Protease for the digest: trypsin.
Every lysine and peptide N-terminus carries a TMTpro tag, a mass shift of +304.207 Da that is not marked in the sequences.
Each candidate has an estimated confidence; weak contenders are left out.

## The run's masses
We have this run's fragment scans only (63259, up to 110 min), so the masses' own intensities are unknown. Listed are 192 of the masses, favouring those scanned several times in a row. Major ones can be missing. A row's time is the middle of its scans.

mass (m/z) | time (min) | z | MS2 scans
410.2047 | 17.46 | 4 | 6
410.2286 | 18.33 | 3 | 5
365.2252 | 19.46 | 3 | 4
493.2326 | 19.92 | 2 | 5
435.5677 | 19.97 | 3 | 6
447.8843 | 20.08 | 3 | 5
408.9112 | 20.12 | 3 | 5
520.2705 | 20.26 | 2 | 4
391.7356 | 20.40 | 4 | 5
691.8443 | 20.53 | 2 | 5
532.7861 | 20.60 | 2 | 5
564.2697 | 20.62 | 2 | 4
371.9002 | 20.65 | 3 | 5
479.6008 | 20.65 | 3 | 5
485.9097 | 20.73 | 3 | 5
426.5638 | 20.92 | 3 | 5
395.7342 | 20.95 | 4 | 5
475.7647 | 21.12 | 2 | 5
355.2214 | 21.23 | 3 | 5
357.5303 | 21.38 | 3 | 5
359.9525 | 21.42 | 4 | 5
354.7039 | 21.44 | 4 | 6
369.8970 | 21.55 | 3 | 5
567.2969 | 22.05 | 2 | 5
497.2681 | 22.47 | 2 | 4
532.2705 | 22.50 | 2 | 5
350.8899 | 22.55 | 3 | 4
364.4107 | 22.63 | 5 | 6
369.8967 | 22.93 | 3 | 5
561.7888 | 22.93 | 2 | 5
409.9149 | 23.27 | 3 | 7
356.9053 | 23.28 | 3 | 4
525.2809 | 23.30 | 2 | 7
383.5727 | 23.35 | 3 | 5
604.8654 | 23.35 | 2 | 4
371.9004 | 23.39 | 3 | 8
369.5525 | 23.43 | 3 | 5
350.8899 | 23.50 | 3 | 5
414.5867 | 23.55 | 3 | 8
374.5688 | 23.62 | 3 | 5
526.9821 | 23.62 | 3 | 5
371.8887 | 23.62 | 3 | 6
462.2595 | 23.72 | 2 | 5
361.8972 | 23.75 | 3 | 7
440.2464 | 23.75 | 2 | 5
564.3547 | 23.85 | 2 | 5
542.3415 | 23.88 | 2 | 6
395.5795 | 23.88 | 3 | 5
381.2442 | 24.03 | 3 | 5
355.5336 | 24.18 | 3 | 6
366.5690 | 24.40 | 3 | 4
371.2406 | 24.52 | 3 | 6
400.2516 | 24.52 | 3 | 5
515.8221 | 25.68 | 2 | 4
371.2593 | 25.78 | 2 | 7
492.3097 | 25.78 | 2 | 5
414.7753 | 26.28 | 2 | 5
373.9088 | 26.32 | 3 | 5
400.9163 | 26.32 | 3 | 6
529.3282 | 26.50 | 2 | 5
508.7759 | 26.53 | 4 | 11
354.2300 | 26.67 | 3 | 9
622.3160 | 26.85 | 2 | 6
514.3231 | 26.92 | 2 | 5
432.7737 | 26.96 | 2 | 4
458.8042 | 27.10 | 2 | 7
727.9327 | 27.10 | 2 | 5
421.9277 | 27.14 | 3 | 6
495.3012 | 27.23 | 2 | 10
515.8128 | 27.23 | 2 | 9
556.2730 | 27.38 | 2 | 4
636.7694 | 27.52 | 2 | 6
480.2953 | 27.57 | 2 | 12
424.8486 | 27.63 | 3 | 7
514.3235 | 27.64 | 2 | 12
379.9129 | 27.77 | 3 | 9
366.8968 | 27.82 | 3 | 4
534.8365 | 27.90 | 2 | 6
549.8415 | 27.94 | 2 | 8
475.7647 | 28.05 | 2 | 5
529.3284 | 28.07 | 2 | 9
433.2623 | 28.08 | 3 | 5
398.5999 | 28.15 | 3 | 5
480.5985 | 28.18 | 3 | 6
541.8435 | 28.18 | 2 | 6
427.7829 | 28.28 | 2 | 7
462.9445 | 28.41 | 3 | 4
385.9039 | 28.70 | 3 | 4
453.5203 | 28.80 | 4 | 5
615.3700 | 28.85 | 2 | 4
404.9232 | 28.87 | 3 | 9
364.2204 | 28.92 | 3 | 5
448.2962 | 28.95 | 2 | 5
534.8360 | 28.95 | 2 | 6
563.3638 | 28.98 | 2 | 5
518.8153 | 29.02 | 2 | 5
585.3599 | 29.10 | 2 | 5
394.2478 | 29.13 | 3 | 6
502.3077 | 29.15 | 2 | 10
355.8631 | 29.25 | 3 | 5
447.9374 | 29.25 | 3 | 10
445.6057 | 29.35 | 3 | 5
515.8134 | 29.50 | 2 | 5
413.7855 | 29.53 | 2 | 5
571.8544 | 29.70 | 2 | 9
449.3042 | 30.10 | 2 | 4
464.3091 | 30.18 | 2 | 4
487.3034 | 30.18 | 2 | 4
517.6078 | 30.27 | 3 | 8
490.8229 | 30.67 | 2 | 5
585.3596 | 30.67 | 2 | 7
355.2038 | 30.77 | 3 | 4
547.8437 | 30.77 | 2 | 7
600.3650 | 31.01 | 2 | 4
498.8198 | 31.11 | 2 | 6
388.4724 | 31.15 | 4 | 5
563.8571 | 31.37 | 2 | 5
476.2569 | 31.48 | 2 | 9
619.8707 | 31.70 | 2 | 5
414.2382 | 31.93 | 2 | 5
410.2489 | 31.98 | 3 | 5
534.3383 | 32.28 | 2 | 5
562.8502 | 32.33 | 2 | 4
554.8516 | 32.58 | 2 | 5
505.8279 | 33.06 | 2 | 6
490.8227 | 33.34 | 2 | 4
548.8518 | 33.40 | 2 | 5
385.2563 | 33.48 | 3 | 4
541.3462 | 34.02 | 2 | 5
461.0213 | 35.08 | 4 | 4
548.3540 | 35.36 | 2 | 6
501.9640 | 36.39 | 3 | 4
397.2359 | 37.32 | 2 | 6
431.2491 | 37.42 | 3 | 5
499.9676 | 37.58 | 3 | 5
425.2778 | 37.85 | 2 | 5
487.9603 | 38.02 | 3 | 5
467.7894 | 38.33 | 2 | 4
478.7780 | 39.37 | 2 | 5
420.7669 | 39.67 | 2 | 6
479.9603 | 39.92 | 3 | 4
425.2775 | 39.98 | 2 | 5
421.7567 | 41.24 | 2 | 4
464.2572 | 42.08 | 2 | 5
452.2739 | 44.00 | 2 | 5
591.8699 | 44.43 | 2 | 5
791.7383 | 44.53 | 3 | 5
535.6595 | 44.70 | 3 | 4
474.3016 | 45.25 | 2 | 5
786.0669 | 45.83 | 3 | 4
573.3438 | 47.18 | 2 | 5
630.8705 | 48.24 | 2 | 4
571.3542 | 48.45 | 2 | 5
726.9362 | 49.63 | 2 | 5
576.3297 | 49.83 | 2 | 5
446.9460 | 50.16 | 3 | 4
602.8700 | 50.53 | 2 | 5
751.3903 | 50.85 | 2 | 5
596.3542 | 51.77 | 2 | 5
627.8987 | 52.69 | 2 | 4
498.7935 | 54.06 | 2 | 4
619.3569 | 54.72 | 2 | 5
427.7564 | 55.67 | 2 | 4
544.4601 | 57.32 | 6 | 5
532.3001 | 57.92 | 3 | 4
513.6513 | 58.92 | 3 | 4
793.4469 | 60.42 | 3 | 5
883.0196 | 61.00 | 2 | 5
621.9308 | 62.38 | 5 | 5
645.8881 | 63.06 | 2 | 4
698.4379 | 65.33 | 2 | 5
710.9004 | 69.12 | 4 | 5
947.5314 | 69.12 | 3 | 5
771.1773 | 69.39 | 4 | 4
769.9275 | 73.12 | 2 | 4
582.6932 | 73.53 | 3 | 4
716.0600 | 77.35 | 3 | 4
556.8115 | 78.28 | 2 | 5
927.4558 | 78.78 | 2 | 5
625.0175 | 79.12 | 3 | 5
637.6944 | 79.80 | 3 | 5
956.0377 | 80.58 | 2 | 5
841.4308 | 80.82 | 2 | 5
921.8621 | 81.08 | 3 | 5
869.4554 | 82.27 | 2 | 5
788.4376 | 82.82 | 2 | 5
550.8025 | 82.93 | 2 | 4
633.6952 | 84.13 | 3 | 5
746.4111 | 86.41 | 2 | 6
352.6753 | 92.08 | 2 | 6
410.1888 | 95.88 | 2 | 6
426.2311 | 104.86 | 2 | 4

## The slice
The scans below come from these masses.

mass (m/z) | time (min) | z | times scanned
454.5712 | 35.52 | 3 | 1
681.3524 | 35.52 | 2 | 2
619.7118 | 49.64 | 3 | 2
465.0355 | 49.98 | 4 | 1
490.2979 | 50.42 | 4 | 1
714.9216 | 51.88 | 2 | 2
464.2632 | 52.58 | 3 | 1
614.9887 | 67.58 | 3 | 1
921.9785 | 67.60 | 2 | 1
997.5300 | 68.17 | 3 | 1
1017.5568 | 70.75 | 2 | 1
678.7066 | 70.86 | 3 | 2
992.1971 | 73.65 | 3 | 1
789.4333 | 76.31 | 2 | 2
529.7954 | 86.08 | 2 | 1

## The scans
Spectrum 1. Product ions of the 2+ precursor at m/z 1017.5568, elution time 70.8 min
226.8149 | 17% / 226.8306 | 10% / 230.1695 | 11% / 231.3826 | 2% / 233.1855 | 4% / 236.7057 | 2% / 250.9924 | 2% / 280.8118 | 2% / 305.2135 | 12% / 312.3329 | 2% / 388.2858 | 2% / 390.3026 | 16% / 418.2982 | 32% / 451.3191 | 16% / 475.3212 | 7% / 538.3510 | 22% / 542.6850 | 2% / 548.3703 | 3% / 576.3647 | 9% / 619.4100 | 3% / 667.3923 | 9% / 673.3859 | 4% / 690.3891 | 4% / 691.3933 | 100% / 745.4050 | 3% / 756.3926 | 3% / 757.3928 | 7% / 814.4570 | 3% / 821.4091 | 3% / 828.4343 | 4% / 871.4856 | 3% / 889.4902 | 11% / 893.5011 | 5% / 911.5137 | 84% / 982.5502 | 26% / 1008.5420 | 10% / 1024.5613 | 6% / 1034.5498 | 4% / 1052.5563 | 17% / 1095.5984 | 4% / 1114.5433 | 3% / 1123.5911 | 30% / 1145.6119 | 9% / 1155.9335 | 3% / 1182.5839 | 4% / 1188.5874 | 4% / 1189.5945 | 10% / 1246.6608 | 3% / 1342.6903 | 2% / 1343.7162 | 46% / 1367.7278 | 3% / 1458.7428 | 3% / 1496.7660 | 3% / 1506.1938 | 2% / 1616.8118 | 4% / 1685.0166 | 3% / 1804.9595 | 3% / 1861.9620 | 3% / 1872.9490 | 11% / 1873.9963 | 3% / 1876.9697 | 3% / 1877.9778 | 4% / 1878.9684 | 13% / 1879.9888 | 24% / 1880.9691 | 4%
Likeliest peptide: IGTDPTYAPFESK [confident]
Ions assigned:
| m/z | ion |
|---|---|
| 305.2135 | intact tag |
| 390.3026 | a1 |
| 418.2982 | b1 |
| 451.3191 | y1 |
| 475.3212 | b2 |
| 538.3510 | y2 |
| 548.3703 | a3 |
| 576.3647 | b3 |
| 667.3923 | y3 |
| 673.3859 | b4-H2O |
| 691.3933 | b4 |
| 814.4570 | y4 |
| 871.4856 | b6-H2O |
| 889.4902 | b6 |
| 893.5011 | y5-H2O |
| 911.5137 | y5 |
| 982.5502 | y6 |
| 1008.5420 | precursor-H2O++ |
| 1024.5613 | a7 |
| 1034.5498 | b7-H2O |
| 1052.5563 | b7 |
| 1095.5984 | a8 |
| 1123.5911 | b8 |
| 1145.6119 | y7 |
| 1246.6608 | y8 |
| 1343.7162 | y9 |
| 1458.7428 | y10 |
| 1496.7660 | b11 |
| 1616.8118 | y12 |

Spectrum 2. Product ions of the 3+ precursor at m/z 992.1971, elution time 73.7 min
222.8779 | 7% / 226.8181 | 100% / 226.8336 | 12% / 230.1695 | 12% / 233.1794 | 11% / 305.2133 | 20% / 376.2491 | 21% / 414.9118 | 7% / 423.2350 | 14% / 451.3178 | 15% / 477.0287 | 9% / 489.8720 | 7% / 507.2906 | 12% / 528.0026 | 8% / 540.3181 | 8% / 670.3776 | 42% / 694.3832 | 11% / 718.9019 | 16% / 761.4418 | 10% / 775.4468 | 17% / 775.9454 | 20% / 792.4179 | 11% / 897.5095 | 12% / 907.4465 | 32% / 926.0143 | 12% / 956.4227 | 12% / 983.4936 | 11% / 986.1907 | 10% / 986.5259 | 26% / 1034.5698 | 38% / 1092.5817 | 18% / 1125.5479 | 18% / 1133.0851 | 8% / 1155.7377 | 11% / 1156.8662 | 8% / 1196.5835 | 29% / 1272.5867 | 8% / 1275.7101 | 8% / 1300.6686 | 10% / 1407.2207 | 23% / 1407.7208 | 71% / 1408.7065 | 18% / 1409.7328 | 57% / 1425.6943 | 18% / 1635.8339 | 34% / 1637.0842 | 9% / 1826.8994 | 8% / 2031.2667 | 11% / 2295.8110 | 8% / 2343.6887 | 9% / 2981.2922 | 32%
Likeliest peptide: AMGLDDKPITQASTNEASIFTR [confident]
Ions assigned:
| m/z | ion |
|---|---|
| 305.2133 | intact tag |
| 376.2491 | b1 |
| 423.2350 | y3 |
| 507.2906 | b2 |
| 670.3776 | b7++ |
| 694.3832 | y6 |
| 718.9019 | b8++ |
| 775.4468 | b9++ |
| 775.9454 | b9++ 13C |
| 792.4179 | b5 |
| 907.4465 | b6 |
| 986.1907 | precursor-H2O+++ |
| 986.5259 | precursor-NH3+++ |
| 1034.5698 | y16++ |
| 1125.5479 | y10 |
| 1196.5835 | y11 |
| 1425.6943 | y13 |
| 1635.8339 | y15 |

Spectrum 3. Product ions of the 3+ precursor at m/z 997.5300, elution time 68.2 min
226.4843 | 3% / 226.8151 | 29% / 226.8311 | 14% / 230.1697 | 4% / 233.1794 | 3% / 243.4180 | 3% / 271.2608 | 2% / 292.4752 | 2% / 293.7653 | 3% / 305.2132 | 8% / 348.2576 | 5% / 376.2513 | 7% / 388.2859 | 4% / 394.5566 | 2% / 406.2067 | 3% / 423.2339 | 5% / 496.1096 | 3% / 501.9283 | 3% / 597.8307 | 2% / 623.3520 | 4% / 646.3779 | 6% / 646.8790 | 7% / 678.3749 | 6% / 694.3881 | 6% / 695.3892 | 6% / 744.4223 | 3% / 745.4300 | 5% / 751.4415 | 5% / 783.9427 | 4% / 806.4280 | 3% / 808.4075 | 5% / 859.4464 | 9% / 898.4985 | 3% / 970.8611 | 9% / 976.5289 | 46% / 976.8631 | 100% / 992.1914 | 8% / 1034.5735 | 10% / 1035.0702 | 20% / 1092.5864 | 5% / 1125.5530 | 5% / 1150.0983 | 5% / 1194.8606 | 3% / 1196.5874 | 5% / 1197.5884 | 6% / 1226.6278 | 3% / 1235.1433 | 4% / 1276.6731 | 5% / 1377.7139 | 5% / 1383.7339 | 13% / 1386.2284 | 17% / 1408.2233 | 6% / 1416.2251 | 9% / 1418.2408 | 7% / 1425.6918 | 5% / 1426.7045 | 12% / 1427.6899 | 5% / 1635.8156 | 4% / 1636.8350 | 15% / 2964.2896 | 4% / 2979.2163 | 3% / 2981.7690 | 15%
Relative to scan 2, the neutral mass is about 16.00 Da heavier. Recurring here: scan 2's b1, y3, y6, y10, y11, y13, y15 and y16++. Moved by the same mass, divided by the ion's charge: that scan's b5 to 808.4075, b7++ to 678.3749.
Likeliest peptide: AM[+15.9949]GLDDKPITQASTNEASIFTR [fairly confident]
Ions assigned:
| m/z | ion |
|---|---|
| 305.2132 | intact tag |
| 348.2576 | a1 |
| 376.2513 | b1 |
| 406.2067 | y3-NH3 |
| 423.2339 | y3 |
| 623.3520 | y5 |
| 678.3749 | b7++ |
| 694.3881 | y6 |
| 744.4223 | b5-CH4SO |
| 808.4075 | b5 |
| 859.4464 | b6-CH4SO |
| 1034.5735 | y16++ |
| 1035.0702 | y16++ 13C |
| 1125.5530 | y10 |
| 1196.5874 | y11 |
| 1197.5884 | y11 13C |
| 1425.6918 | y13 |
| 1635.8156 | y15 |

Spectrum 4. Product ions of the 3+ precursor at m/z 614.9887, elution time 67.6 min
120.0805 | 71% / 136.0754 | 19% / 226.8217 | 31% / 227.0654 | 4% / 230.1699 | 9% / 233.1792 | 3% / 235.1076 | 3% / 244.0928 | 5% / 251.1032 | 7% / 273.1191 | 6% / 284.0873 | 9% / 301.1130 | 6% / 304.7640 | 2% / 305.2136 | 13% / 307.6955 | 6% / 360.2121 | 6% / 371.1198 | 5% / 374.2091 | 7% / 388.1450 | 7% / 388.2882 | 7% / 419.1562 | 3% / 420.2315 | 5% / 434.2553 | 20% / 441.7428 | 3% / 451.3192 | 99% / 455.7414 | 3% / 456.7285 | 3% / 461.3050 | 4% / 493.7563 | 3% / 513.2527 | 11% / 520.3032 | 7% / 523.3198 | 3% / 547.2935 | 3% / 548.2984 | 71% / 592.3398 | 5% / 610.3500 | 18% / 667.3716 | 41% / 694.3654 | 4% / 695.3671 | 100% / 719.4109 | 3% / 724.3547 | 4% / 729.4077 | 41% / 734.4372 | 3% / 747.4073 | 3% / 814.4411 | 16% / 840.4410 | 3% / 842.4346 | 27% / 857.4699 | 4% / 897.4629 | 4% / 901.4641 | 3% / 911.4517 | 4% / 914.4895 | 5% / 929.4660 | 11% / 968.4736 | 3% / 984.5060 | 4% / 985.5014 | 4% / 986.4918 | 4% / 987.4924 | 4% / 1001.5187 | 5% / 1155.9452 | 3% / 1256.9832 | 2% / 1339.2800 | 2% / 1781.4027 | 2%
Likeliest peptide: ENFFSGQDYK [confident]
Ions assigned:
| m/z | ion |
|---|---|
| 120.0805 | imm F |
| 136.0754 | imm Y |
| 235.1076 | FS internal |
| 244.0928 | QD internal |
| 273.1191 | SGQ internal |
| 301.1130 | GQD internal |
| 305.2136 | intact tag |
| 307.6955 | y2++ |
| 388.1450 | SGQD internal |
| 420.2315 | y4-H2O++ |
| 434.2553 | b1 |
| 451.3192 | y1 |
| 520.3032 | a2 |
| 548.2984 | b2 |
| 667.3716 | a3 |
| 695.3671 | b3 |
| 729.4077 | y3 |
| 814.4411 | a4 |
| 840.4410 | y4-NH3 |
| 842.4346 | b4 |
| 857.4699 | y4 |
| 897.4629 | y5-NH3 |
| 911.4517 | b5-H2O |
| 914.4895 | y5 |
| 929.4660 | b5 |
| 968.4736 | b6-H2O |
| 986.4918 | b6 |
| 987.4924 | b6 13C |
| 1001.5187 | y6 |

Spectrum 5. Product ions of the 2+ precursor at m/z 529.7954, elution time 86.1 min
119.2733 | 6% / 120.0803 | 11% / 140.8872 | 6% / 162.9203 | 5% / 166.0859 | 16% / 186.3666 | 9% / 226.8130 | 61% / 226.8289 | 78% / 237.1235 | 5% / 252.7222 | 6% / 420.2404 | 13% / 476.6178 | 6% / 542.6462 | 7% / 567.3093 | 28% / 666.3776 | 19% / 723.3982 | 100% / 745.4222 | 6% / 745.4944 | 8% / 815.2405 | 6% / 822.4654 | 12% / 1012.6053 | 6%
Likeliest peptide: DFVGVAF [confident]
Ions assigned:
| m/z | ion |
|---|---|
| 120.0803 | imm F |
| 166.0859 | y1 |
| 237.1235 | y2 |
| 420.2404 | b1 |
| 567.3093 | b2 |
| 666.3776 | b3 |
| 723.3982 | b4 |
| 822.4654 | b5 |

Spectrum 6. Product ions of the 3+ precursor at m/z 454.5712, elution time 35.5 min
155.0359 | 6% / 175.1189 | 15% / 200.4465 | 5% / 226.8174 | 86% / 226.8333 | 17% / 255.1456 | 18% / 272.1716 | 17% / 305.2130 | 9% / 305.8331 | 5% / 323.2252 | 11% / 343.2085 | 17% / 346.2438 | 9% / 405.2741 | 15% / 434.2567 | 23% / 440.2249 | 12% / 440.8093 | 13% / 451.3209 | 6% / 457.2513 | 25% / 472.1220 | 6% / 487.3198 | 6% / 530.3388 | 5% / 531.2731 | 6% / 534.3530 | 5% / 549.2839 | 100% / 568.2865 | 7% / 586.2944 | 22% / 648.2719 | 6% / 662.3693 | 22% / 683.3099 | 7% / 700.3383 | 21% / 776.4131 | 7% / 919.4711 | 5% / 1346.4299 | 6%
Likeliest peptide: EDLNENAPR [confident]
Ions assigned:
| m/z | ion |
|---|---|
| 175.1189 | y1 |
| 255.1456 | y2-NH3 |
| 272.1716 | y2 |
| 305.2130 | intact tag |
| 343.2085 | y3 |
| 434.2567 | b1 |
| 440.2249 | y4-NH3 |
| 457.2513 | y4 |
| 531.2731 | b2-H2O |
| 549.2839 | b2 |
| 568.2865 | y5-H2O |
| 586.2944 | y5 |
| 662.3693 | b3 |
| 683.3099 | y6-NH3 |
| 700.3383 | y6 |
| 776.4131 | b4 |

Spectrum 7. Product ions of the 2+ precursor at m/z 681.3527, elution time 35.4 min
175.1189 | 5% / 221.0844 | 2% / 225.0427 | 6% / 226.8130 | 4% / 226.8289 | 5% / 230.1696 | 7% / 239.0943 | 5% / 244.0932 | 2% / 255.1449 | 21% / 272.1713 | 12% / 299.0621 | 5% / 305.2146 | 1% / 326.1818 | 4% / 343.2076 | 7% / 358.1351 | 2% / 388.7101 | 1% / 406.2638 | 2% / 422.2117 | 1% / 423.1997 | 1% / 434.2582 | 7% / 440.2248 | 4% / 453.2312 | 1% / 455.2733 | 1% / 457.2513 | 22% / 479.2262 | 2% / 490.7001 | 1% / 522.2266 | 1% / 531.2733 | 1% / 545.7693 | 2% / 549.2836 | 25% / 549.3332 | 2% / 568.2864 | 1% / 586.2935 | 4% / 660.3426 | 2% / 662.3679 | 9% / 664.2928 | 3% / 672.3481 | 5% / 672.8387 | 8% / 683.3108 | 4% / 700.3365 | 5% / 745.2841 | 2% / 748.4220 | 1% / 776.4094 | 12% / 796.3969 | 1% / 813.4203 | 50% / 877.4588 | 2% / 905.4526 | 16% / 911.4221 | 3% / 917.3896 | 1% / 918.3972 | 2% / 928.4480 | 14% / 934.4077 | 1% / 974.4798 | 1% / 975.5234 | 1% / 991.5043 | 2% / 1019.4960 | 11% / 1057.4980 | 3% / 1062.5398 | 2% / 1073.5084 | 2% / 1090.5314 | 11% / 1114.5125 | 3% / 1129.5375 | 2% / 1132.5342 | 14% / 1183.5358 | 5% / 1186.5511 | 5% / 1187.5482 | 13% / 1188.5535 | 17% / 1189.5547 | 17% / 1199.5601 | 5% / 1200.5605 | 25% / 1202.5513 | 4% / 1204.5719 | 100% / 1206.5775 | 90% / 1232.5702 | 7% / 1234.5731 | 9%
Same neutral mass as scan 6, in a different charge state and at about the same time. Shared peaks include that scan's b3, b4, y1, y2, y3, y4, y5 and y6.
Likeliest peptide: EDLNENAPR [confident]
Ions assigned:
| m/z | ion |
|---|---|
| 175.1189 | y1 |
| 244.0932 | NE internal |
| 255.1449 | y2-NH3 |
| 272.1713 | y2 |
| 305.2146 | intact tag |
| 326.1818 | y3-NH3 |
| 343.2076 | y3 |
| 358.1351 | NEN internal |
| 406.2638 | a1 |
| 434.2582 | b1 |
| 440.2248 | y4-NH3 |
| 457.2513 | y4 |
| 531.2733 | b2-H2O |
| 549.2836 | b2 |
| 568.2864 | y5-H2O |
| 586.2935 | y5 |
| 662.3679 | b3 |
| 672.3481 | precursor-H2O++ |
| 672.8387 | precursor-NH3++ |
| 683.3108 | y6-NH3 |
| 700.3365 | y6 |
| 776.4094 | b4 |
| 796.3969 | y7-NH3 |
| 813.4203 | y7 |
| 877.4588 | a5 |
| 905.4526 | b5 |
| 911.4221 | y8-NH3 |
| 928.4480 | y8 |
| 991.5043 | a6 |
| 1019.4960 | b6 |
| 1062.5398 | a7 |
| 1073.5084 | b7-NH3 |
| 1090.5314 | b7 |

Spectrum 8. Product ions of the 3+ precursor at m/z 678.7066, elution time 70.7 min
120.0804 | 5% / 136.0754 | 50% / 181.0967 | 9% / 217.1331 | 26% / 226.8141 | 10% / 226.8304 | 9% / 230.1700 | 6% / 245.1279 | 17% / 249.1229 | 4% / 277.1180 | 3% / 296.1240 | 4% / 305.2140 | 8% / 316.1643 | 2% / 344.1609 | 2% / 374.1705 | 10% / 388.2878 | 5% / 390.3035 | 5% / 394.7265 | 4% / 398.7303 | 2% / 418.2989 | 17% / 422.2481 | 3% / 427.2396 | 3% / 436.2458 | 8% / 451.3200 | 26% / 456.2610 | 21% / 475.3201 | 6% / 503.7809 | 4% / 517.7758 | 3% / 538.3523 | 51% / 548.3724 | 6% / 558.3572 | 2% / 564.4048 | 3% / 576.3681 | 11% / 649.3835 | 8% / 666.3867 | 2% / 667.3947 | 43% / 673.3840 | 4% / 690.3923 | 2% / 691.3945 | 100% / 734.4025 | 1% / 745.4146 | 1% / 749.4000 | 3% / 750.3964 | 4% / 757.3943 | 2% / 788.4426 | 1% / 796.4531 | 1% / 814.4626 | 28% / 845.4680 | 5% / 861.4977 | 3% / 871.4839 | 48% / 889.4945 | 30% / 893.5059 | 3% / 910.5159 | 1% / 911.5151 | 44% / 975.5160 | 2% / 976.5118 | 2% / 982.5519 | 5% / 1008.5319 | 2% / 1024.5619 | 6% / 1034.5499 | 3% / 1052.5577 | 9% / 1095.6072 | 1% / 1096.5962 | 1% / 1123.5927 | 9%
The same neutral mass as scan 1, at another charge and at about the same time. Recurring here: scan 1's b7, b8, y1, y2, y3, y4, y5 and y6.
Likeliest peptide: IGTDPTYAPFESK [confident]
Ions assigned:
| m/z | ion |
|---|---|
| 120.0804 | imm F |
| 136.0754 | imm Y |
| 217.1331 | PF-CO internal |
| 245.1279 | PF internal |
| 249.1229 | FE-CO internal |
| 277.1180 | FE internal |
| 305.2140 | intact tag |
| 316.1643 | APF internal |
| 374.1705 | PFE internal |
| 390.3035 | a1 |
| 398.7303 | y4-H2O++ |
| 418.2989 | b1 |
| 451.3200 | y1 |
| 456.2610 | y5++ |
| 475.3201 | b2 |
| 538.3523 | y2 |
| 548.3724 | a3 |
| 558.3572 | b3-H2O |
| 576.3681 | b3 |
| 649.3835 | y3-H2O |
| 667.3947 | y3 |
| 673.3840 | b4-H2O |
| 691.3945 | b4 |
| 788.4426 | b5 |
| 796.4531 | y4-H2O |
| 814.4626 | y4 |
| 861.4977 | a6 |
| 871.4839 | b6-H2O |
| 889.4945 | b6 |
| 893.5059 | y5-H2O |
| 911.5151 | y5 |
| 982.5519 | y6 |
| 1024.5619 | a7 |
| 1034.5499 | b7-H2O |
| 1052.5577 | b7 |
| 1095.6072 | a8 |
| 1123.5927 | b8 |

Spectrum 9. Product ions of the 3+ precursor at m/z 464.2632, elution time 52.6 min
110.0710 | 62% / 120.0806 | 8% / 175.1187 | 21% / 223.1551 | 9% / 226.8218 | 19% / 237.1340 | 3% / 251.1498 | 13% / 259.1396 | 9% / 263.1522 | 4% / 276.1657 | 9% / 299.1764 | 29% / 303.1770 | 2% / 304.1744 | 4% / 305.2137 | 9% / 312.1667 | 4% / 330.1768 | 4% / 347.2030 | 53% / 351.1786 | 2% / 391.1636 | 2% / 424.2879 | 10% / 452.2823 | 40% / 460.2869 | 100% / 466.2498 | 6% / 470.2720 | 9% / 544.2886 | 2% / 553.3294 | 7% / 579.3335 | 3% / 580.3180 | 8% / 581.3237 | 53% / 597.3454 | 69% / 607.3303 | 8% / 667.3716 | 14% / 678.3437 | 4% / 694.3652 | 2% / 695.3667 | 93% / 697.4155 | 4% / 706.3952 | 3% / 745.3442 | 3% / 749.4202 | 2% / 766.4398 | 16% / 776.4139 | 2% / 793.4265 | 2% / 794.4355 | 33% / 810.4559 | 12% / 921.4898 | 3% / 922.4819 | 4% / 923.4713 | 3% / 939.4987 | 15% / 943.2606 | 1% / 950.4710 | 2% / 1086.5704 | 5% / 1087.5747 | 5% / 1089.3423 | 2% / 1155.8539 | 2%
Likeliest peptide: FENVHLATR [confident]
Ions assigned:
| m/z | ion |
|---|---|
| 110.0710 | imm H |
| 120.0806 | imm F |
| 175.1187 | y1 |
| 223.1551 | HL-CO internal |
| 237.1340 | VH internal |
| 251.1498 | HL internal |
| 259.1396 | y2-NH3 |
| 276.1657 | y2 |
| 299.1764 | y5++ |
| 305.2137 | intact tag |
| 330.1768 | y3-NH3 |
| 347.2030 | y3 |
| 351.1786 | NVH internal |
| 424.2879 | a1 |
| 452.2823 | b1 |
| 460.2869 | y4 |
| 466.2498 | b5++ |
| 553.3294 | a2 |
| 579.3335 | y5-H2O |
| 580.3180 | y5-NH3 |
| 581.3237 | b2 |
| 597.3454 | y5 |
| 667.3716 | a3 |
| 678.3437 | b3-NH3 |
| 695.3667 | b3 |
| 766.4398 | a4 |
| 793.4265 | y7-NH3 |
| 794.4355 | b4 |
| 810.4559 | y7 |
| 921.4898 | y8-H2O |
| 939.4987 | y8 |

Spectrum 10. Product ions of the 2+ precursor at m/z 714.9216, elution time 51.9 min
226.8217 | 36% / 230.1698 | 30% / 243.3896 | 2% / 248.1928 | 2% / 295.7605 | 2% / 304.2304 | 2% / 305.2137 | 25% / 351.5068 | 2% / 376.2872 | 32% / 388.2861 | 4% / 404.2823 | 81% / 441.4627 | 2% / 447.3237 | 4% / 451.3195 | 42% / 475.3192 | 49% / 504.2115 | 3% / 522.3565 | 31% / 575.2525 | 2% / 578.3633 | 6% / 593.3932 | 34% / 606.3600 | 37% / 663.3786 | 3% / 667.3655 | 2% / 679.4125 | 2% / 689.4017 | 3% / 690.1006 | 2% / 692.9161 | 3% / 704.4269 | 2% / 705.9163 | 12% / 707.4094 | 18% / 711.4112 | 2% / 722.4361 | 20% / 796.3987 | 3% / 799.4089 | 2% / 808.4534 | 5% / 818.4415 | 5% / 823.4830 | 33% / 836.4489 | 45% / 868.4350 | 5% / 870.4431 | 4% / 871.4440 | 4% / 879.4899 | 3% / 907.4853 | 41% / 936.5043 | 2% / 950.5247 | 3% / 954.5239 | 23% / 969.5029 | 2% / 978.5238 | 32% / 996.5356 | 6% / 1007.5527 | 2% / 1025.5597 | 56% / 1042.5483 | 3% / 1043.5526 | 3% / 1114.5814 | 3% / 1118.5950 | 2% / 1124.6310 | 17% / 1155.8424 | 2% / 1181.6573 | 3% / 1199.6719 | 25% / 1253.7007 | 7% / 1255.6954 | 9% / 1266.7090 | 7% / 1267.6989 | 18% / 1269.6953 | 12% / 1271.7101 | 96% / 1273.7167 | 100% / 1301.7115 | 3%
Likeliest peptide: VAMTEAAK [confident]
Ions assigned:
| m/z | ion |
|---|---|
| 305.2137 | intact tag |
| 376.2872 | a1 |
| 404.2823 | b1 |
| 447.3237 | a2 |
| 451.3195 | y1 |
| 475.3192 | b2 |
| 522.3565 | y2 |
| 578.3633 | a3 |
| 593.3932 | y3 |
| 606.3600 | b3 |
| 679.4125 | a4 |
| 689.4017 | b4-H2O |
| 704.4269 | y4-H2O |
| 705.9163 | precursor-H2O++ |
| 707.4094 | b4 |
| 722.4361 | y4 |
| 808.4534 | a5 |
| 818.4415 | b5-H2O |
| 823.4830 | y5 |
| 836.4489 | b5 |
| 879.4899 | a6 |
| 907.4853 | b6 |
| 936.5043 | y6-H2O |
| 950.5247 | a7 |
| 954.5239 | y6 |
| 978.5238 | b7 |
| 1007.5527 | y7-H2O |
| 1025.5597 | y7 |

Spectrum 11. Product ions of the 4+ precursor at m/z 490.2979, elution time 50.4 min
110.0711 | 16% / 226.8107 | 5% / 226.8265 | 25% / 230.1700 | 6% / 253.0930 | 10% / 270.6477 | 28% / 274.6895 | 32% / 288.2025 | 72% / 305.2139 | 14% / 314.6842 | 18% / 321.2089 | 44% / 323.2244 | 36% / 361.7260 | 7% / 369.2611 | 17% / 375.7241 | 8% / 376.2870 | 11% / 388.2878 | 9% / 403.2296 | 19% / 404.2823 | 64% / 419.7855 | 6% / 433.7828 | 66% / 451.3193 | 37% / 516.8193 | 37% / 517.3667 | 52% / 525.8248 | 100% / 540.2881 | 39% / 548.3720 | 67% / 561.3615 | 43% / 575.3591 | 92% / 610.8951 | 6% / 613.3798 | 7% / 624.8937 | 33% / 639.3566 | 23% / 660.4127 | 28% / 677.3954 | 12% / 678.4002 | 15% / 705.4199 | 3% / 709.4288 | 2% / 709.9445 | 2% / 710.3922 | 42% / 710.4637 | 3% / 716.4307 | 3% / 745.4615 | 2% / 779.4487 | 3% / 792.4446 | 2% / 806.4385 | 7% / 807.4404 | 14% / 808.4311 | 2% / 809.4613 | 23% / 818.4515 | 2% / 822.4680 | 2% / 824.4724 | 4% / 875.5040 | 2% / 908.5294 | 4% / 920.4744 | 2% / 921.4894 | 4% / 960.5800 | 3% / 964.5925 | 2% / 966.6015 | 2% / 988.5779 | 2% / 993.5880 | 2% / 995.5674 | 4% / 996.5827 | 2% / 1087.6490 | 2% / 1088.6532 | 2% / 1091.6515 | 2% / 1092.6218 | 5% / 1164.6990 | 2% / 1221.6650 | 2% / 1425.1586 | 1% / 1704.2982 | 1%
Likeliest peptide: KEPSVVAVHDLR [confident]
Ions assigned:
| m/z | ion |
|---|---|
| 110.0711 | imm H |
| 253.0930 | HD internal |
| 270.6477 | y4++ |
| 288.2025 | y2 |
| 305.2139 | intact tag |
| 369.2611 | b1++ |
| 403.2296 | y3 |
| 433.7828 | b2++ |
| 516.8193 | b4-H2O++ |
| 525.8248 | b4++ |
| 540.2881 | y4 |
| 575.3591 | b5++ |
| 624.8937 | b6++ |
| 639.3566 | y5 |
| 660.4127 | b7++ |
| 709.9445 | b8++ |
| 710.3922 | y6 |
| 809.4613 | y7 |
| 908.5294 | y8 |
| 995.5674 | y9 |
| 1092.6218 | y10 |
| 1221.6650 | y11 |

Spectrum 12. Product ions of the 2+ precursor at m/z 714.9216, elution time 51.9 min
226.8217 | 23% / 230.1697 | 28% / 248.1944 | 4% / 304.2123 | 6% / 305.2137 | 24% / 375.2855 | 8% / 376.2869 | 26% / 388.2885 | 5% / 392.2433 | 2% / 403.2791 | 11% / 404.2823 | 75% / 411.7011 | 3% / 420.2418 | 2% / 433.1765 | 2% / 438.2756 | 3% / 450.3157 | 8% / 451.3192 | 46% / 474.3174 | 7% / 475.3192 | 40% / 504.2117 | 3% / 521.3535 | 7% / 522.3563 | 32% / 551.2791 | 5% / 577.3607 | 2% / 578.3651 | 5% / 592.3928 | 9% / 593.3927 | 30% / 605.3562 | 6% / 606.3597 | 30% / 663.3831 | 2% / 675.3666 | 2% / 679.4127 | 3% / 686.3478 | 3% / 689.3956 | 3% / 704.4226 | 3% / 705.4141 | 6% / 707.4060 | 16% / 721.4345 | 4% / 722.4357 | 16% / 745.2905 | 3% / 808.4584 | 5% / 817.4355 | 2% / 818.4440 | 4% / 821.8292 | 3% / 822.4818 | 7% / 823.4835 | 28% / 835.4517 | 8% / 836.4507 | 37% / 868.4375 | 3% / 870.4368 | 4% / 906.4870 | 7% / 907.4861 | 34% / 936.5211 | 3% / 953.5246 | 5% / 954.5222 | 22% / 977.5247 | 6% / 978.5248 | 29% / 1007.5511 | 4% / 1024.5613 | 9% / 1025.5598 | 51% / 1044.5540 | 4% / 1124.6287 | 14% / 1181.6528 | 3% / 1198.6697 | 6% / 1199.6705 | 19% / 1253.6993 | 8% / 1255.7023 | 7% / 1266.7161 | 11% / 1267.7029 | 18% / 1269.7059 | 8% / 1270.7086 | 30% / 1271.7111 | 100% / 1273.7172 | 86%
Same precursor as scan 10 and at about the same time. The peaks in common include that scan's b7, y1, y2, y3, y4, y5, y6 and y7.
Likeliest peptide: VAMTEAAK [confident]
Ions assigned:
| m/z | ion |
|---|---|
| 305.2137 | intact tag |
| 376.2869 | a1 |
| 404.2823 | b1 |
| 433.1765 | AMTE internal |
| 451.3192 | y1 |
| 475.3192 | b2 |
| 522.3563 | y2 |
| 578.3651 | a3 |
| 593.3927 | y3 |
| 606.3597 | b3 |
| 679.4127 | a4 |
| 689.3956 | b4-H2O |
| 704.4226 | y4-H2O |
| 705.4141 | y4-NH3 |
| 707.4060 | b4 |
| 722.4357 | y4 |
| 808.4584 | a5 |
| 818.4440 | b5-H2O |
| 823.4835 | y5 |
| 836.4507 | b5 |
| 907.4861 | b6 |
| 936.5211 | y6-H2O |
| 954.5222 | y6 |
| 978.5248 | b7 |
| 1007.5511 | y7-H2O |
| 1025.5598 | y7 |

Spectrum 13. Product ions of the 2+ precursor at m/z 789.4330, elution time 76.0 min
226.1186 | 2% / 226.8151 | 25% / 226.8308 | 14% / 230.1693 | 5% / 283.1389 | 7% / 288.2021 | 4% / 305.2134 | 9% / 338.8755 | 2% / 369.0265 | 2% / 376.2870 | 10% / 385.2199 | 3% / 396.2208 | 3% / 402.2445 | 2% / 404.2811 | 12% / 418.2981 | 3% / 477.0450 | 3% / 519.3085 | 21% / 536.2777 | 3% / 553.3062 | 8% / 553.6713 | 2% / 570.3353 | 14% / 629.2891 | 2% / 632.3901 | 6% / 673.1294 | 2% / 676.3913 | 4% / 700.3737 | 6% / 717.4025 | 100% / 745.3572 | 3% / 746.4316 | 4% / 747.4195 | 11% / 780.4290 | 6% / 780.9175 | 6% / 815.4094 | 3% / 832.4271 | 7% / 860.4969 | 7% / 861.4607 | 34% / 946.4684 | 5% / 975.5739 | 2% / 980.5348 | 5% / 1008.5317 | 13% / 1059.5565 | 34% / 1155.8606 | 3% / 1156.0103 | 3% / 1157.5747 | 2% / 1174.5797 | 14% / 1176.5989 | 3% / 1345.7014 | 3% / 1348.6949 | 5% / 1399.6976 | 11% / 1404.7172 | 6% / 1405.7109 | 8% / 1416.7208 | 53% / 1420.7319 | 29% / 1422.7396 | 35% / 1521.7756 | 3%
Likeliest peptide: VDLNDFPANLR [confident]
Ions assigned:
| m/z | ion |
|---|---|
| 283.1389 | PAN internal |
| 288.2021 | y2 |
| 305.2134 | intact tag |
| 376.2870 | a1 |
| 385.2199 | y3-NH3 |
| 396.2208 | PANL internal |
| 402.2445 | y3 |
| 404.2811 | b1 |
| 519.3085 | b2 |
| 553.3062 | y5-NH3 |
| 570.3353 | y5 |
| 632.3901 | b3 |
| 700.3737 | y6-NH3 |
| 717.4025 | y6 |
| 746.4316 | b4 |
| 780.4290 | precursor-H2O++ |
| 780.9175 | precursor-NH3++ |
| 815.4094 | y7-NH3 |
| 832.4271 | y7 |
| 861.4607 | b5 |
| 946.4684 | y8 |
| 980.5348 | a6 |
| 1008.5317 | b6 |
| 1059.5565 | y9 |
| 1174.5797 | y10 |

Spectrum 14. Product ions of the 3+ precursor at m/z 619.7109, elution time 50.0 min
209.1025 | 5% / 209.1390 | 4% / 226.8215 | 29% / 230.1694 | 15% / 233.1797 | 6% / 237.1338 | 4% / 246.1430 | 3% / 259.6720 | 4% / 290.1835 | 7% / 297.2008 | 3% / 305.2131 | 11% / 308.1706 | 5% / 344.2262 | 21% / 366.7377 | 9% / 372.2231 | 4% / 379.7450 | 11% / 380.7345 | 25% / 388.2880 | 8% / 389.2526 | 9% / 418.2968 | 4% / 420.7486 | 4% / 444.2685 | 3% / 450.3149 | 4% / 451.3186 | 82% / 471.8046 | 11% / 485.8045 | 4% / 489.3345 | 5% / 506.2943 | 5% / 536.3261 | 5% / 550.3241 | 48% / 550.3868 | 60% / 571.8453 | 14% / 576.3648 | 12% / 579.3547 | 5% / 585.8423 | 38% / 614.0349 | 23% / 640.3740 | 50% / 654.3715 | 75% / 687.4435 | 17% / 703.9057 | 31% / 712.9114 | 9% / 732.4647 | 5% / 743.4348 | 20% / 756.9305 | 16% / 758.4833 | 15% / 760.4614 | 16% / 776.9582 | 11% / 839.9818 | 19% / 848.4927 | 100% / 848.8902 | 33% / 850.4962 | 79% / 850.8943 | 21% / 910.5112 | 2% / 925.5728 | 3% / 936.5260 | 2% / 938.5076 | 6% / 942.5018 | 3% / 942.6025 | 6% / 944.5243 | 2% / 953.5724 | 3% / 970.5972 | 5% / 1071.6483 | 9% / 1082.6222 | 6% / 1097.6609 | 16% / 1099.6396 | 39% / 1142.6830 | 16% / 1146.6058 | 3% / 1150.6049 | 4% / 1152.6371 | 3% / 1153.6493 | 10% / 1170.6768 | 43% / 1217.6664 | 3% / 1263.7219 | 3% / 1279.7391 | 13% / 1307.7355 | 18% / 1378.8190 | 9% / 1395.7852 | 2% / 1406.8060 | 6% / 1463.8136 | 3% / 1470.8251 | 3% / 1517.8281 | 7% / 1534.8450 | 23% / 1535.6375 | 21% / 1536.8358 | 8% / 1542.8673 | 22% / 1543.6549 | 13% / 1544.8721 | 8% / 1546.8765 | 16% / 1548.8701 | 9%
Likeliest peptide: GRLEPIEAHVK [confident]
Ions assigned:
| m/z | ion |
|---|---|
| 209.1025 | AH internal |
| 209.1390 | HV-CO internal |
| 237.1338 | HV internal |
| 259.6720 | b2++ |
| 305.2131 | intact tag |
| 308.1706 | AHV internal |
| 344.2262 | y3++ |
| 372.2231 | b4-NH3++ |
| 379.7450 | y4++ |
| 380.7345 | b4++ |
| 420.7486 | b5-NH3++ |
| 444.2685 | y5++ |
| 451.3186 | y1 |
| 485.8045 | b6++ |
| 550.3241 | b7++ |
| 550.3868 | y2 |
| 585.8423 | b8++ |
| 614.0349 | precursor-NH3+++ |
| 654.3715 | b9++ |
| 687.4435 | y3 |
| 703.9057 | b10++ |
| 732.4647 | a4 |
| 743.4348 | b4-NH3 |
| 758.4833 | y4 |
| 760.4614 | b4 |
| 942.6025 | a6 |
| 953.5724 | b6-NH3 |
| 970.5972 | b6 |
| 1071.6483 | a7 |
| 1082.6222 | b7-NH3 |
| 1097.6609 | y7 |
| 1099.6396 | b7 |
| 1142.6830 | a8 |
| 1153.6493 | b8-NH3 |
| 1170.6768 | b8 |
| 1279.7391 | a9 |
| 1307.7355 | b9 |
| 1406.8060 | b10 |

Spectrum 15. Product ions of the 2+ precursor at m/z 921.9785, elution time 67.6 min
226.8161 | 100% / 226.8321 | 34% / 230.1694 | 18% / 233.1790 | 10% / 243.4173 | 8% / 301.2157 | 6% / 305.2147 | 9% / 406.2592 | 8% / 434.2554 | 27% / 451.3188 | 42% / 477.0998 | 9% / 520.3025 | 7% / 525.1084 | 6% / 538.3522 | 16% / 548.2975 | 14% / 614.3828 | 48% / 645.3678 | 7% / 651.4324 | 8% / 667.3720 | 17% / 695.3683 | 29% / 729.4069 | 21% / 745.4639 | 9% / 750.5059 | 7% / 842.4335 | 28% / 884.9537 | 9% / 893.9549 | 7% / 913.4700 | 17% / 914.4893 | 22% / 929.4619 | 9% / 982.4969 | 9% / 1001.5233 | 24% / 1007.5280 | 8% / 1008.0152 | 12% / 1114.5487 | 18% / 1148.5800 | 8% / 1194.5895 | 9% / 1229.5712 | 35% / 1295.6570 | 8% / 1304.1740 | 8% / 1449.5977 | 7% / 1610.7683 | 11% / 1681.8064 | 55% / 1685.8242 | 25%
The same neutral mass as scan 4, at another charge and at about the same time. The peaks in common include that scan's b2, b3, b4, b5, y1, y3, y5 and y6.
Likeliest peptide: ENFFSGQDYK [confident]
Ions assigned:
| m/z | ion |
|---|---|
| 305.2147 | intact tag |
| 406.2592 | a1 |
| 434.2554 | b1 |
| 451.3188 | y1 |
| 520.3025 | a2 |
| 548.2975 | b2 |
| 614.3828 | y2 |
| 667.3720 | a3 |
| 695.3683 | b3 |
| 729.4069 | y3 |
| 842.4335 | b4 |
| 913.4700 | precursor-NH3++ |
| 914.4893 | y5 |
| 929.4619 | b5 |
| 1001.5233 | y6 |
| 1114.5487 | b7 |
| 1148.5800 | y7 |
| 1229.5712 | b8 |
| 1295.6570 | y8 |

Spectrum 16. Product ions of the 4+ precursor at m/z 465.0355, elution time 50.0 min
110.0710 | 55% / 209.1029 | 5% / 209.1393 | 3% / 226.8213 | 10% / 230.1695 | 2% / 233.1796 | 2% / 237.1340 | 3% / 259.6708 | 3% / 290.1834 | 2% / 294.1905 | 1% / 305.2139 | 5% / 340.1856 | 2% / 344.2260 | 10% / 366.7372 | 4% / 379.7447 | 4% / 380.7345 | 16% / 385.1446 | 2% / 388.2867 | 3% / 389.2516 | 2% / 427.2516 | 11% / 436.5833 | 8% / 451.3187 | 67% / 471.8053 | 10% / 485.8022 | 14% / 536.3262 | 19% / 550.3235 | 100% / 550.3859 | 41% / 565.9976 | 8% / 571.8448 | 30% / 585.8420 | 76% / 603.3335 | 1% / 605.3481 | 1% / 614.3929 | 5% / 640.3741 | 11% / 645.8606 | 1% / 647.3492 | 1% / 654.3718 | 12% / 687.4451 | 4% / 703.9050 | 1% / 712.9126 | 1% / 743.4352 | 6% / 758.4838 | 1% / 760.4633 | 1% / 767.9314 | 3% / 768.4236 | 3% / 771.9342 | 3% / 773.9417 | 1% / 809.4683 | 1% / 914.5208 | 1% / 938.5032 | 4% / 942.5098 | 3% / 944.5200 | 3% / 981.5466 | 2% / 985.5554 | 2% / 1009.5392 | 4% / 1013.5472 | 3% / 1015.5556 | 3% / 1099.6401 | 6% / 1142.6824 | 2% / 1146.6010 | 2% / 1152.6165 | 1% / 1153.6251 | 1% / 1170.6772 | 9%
Same neutral mass as scan 14, in a different charge state and at about the same time. The peaks in common include that scan's b9++, b10++, y1, y2, y3, y3++, y4 and y4++.
Likeliest peptide: GRLEPIEAHVK [confident]
Ions assigned:
| m/z | ion |
|---|---|
| 110.0710 | imm H |
| 209.1029 | AH internal |
| 209.1393 | HV-CO internal |
| 237.1340 | HV internal |
| 259.6708 | b2++ |
| 305.2139 | intact tag |
| 340.1856 | LEP internal |
| 344.2260 | y3++ |
| 379.7447 | y4++ |
| 380.7345 | b4++ |
| 436.5833 | b9+++ |
| 451.3187 | y1 |
| 485.8022 | b6++ |
| 550.3235 | b7++ |
| 550.3859 | y2 |
| 585.8420 | b8++ |
| 605.3481 | y8-NH3++ |
| 614.3929 | b3-NH3 |
| 645.8606 | b9-NH3++ |
| 647.3492 | PIEAHV internal |
| 654.3718 | b9++ |
| 687.4451 | y3 |
| 703.9050 | b10++ |
| 743.4352 | b4-NH3 |
| 758.4838 | y4 |
| 760.4633 | b4 |
| 1099.6401 | b7 |
| 1142.6824 | a8 |
| 1170.6772 | b8 |

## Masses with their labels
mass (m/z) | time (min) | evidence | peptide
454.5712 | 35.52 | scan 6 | EDLNENAPR
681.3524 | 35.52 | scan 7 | EDLNENAPR
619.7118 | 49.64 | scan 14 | GRLEPIEAHVK
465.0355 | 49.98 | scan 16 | GRLEPIEAHVK
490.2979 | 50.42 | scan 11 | KEPSVVAVHDLR
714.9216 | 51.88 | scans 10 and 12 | VAMTEAAK
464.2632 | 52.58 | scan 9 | FENVHLATR
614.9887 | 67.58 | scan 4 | ENFFSGQDYK
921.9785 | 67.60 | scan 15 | ENFFSGQDYK
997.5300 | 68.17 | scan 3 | AM[+15.9949]GLDDKPITQASTNEASIFTR
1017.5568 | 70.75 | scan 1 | IGTDPTYAPFESK
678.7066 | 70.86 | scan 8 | IGTDPTYAPFESK
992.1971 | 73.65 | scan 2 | AMGLDDKPITQASTNEASIFTR
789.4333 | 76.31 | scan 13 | VDLNDFPANLR
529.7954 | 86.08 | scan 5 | DFVGVAF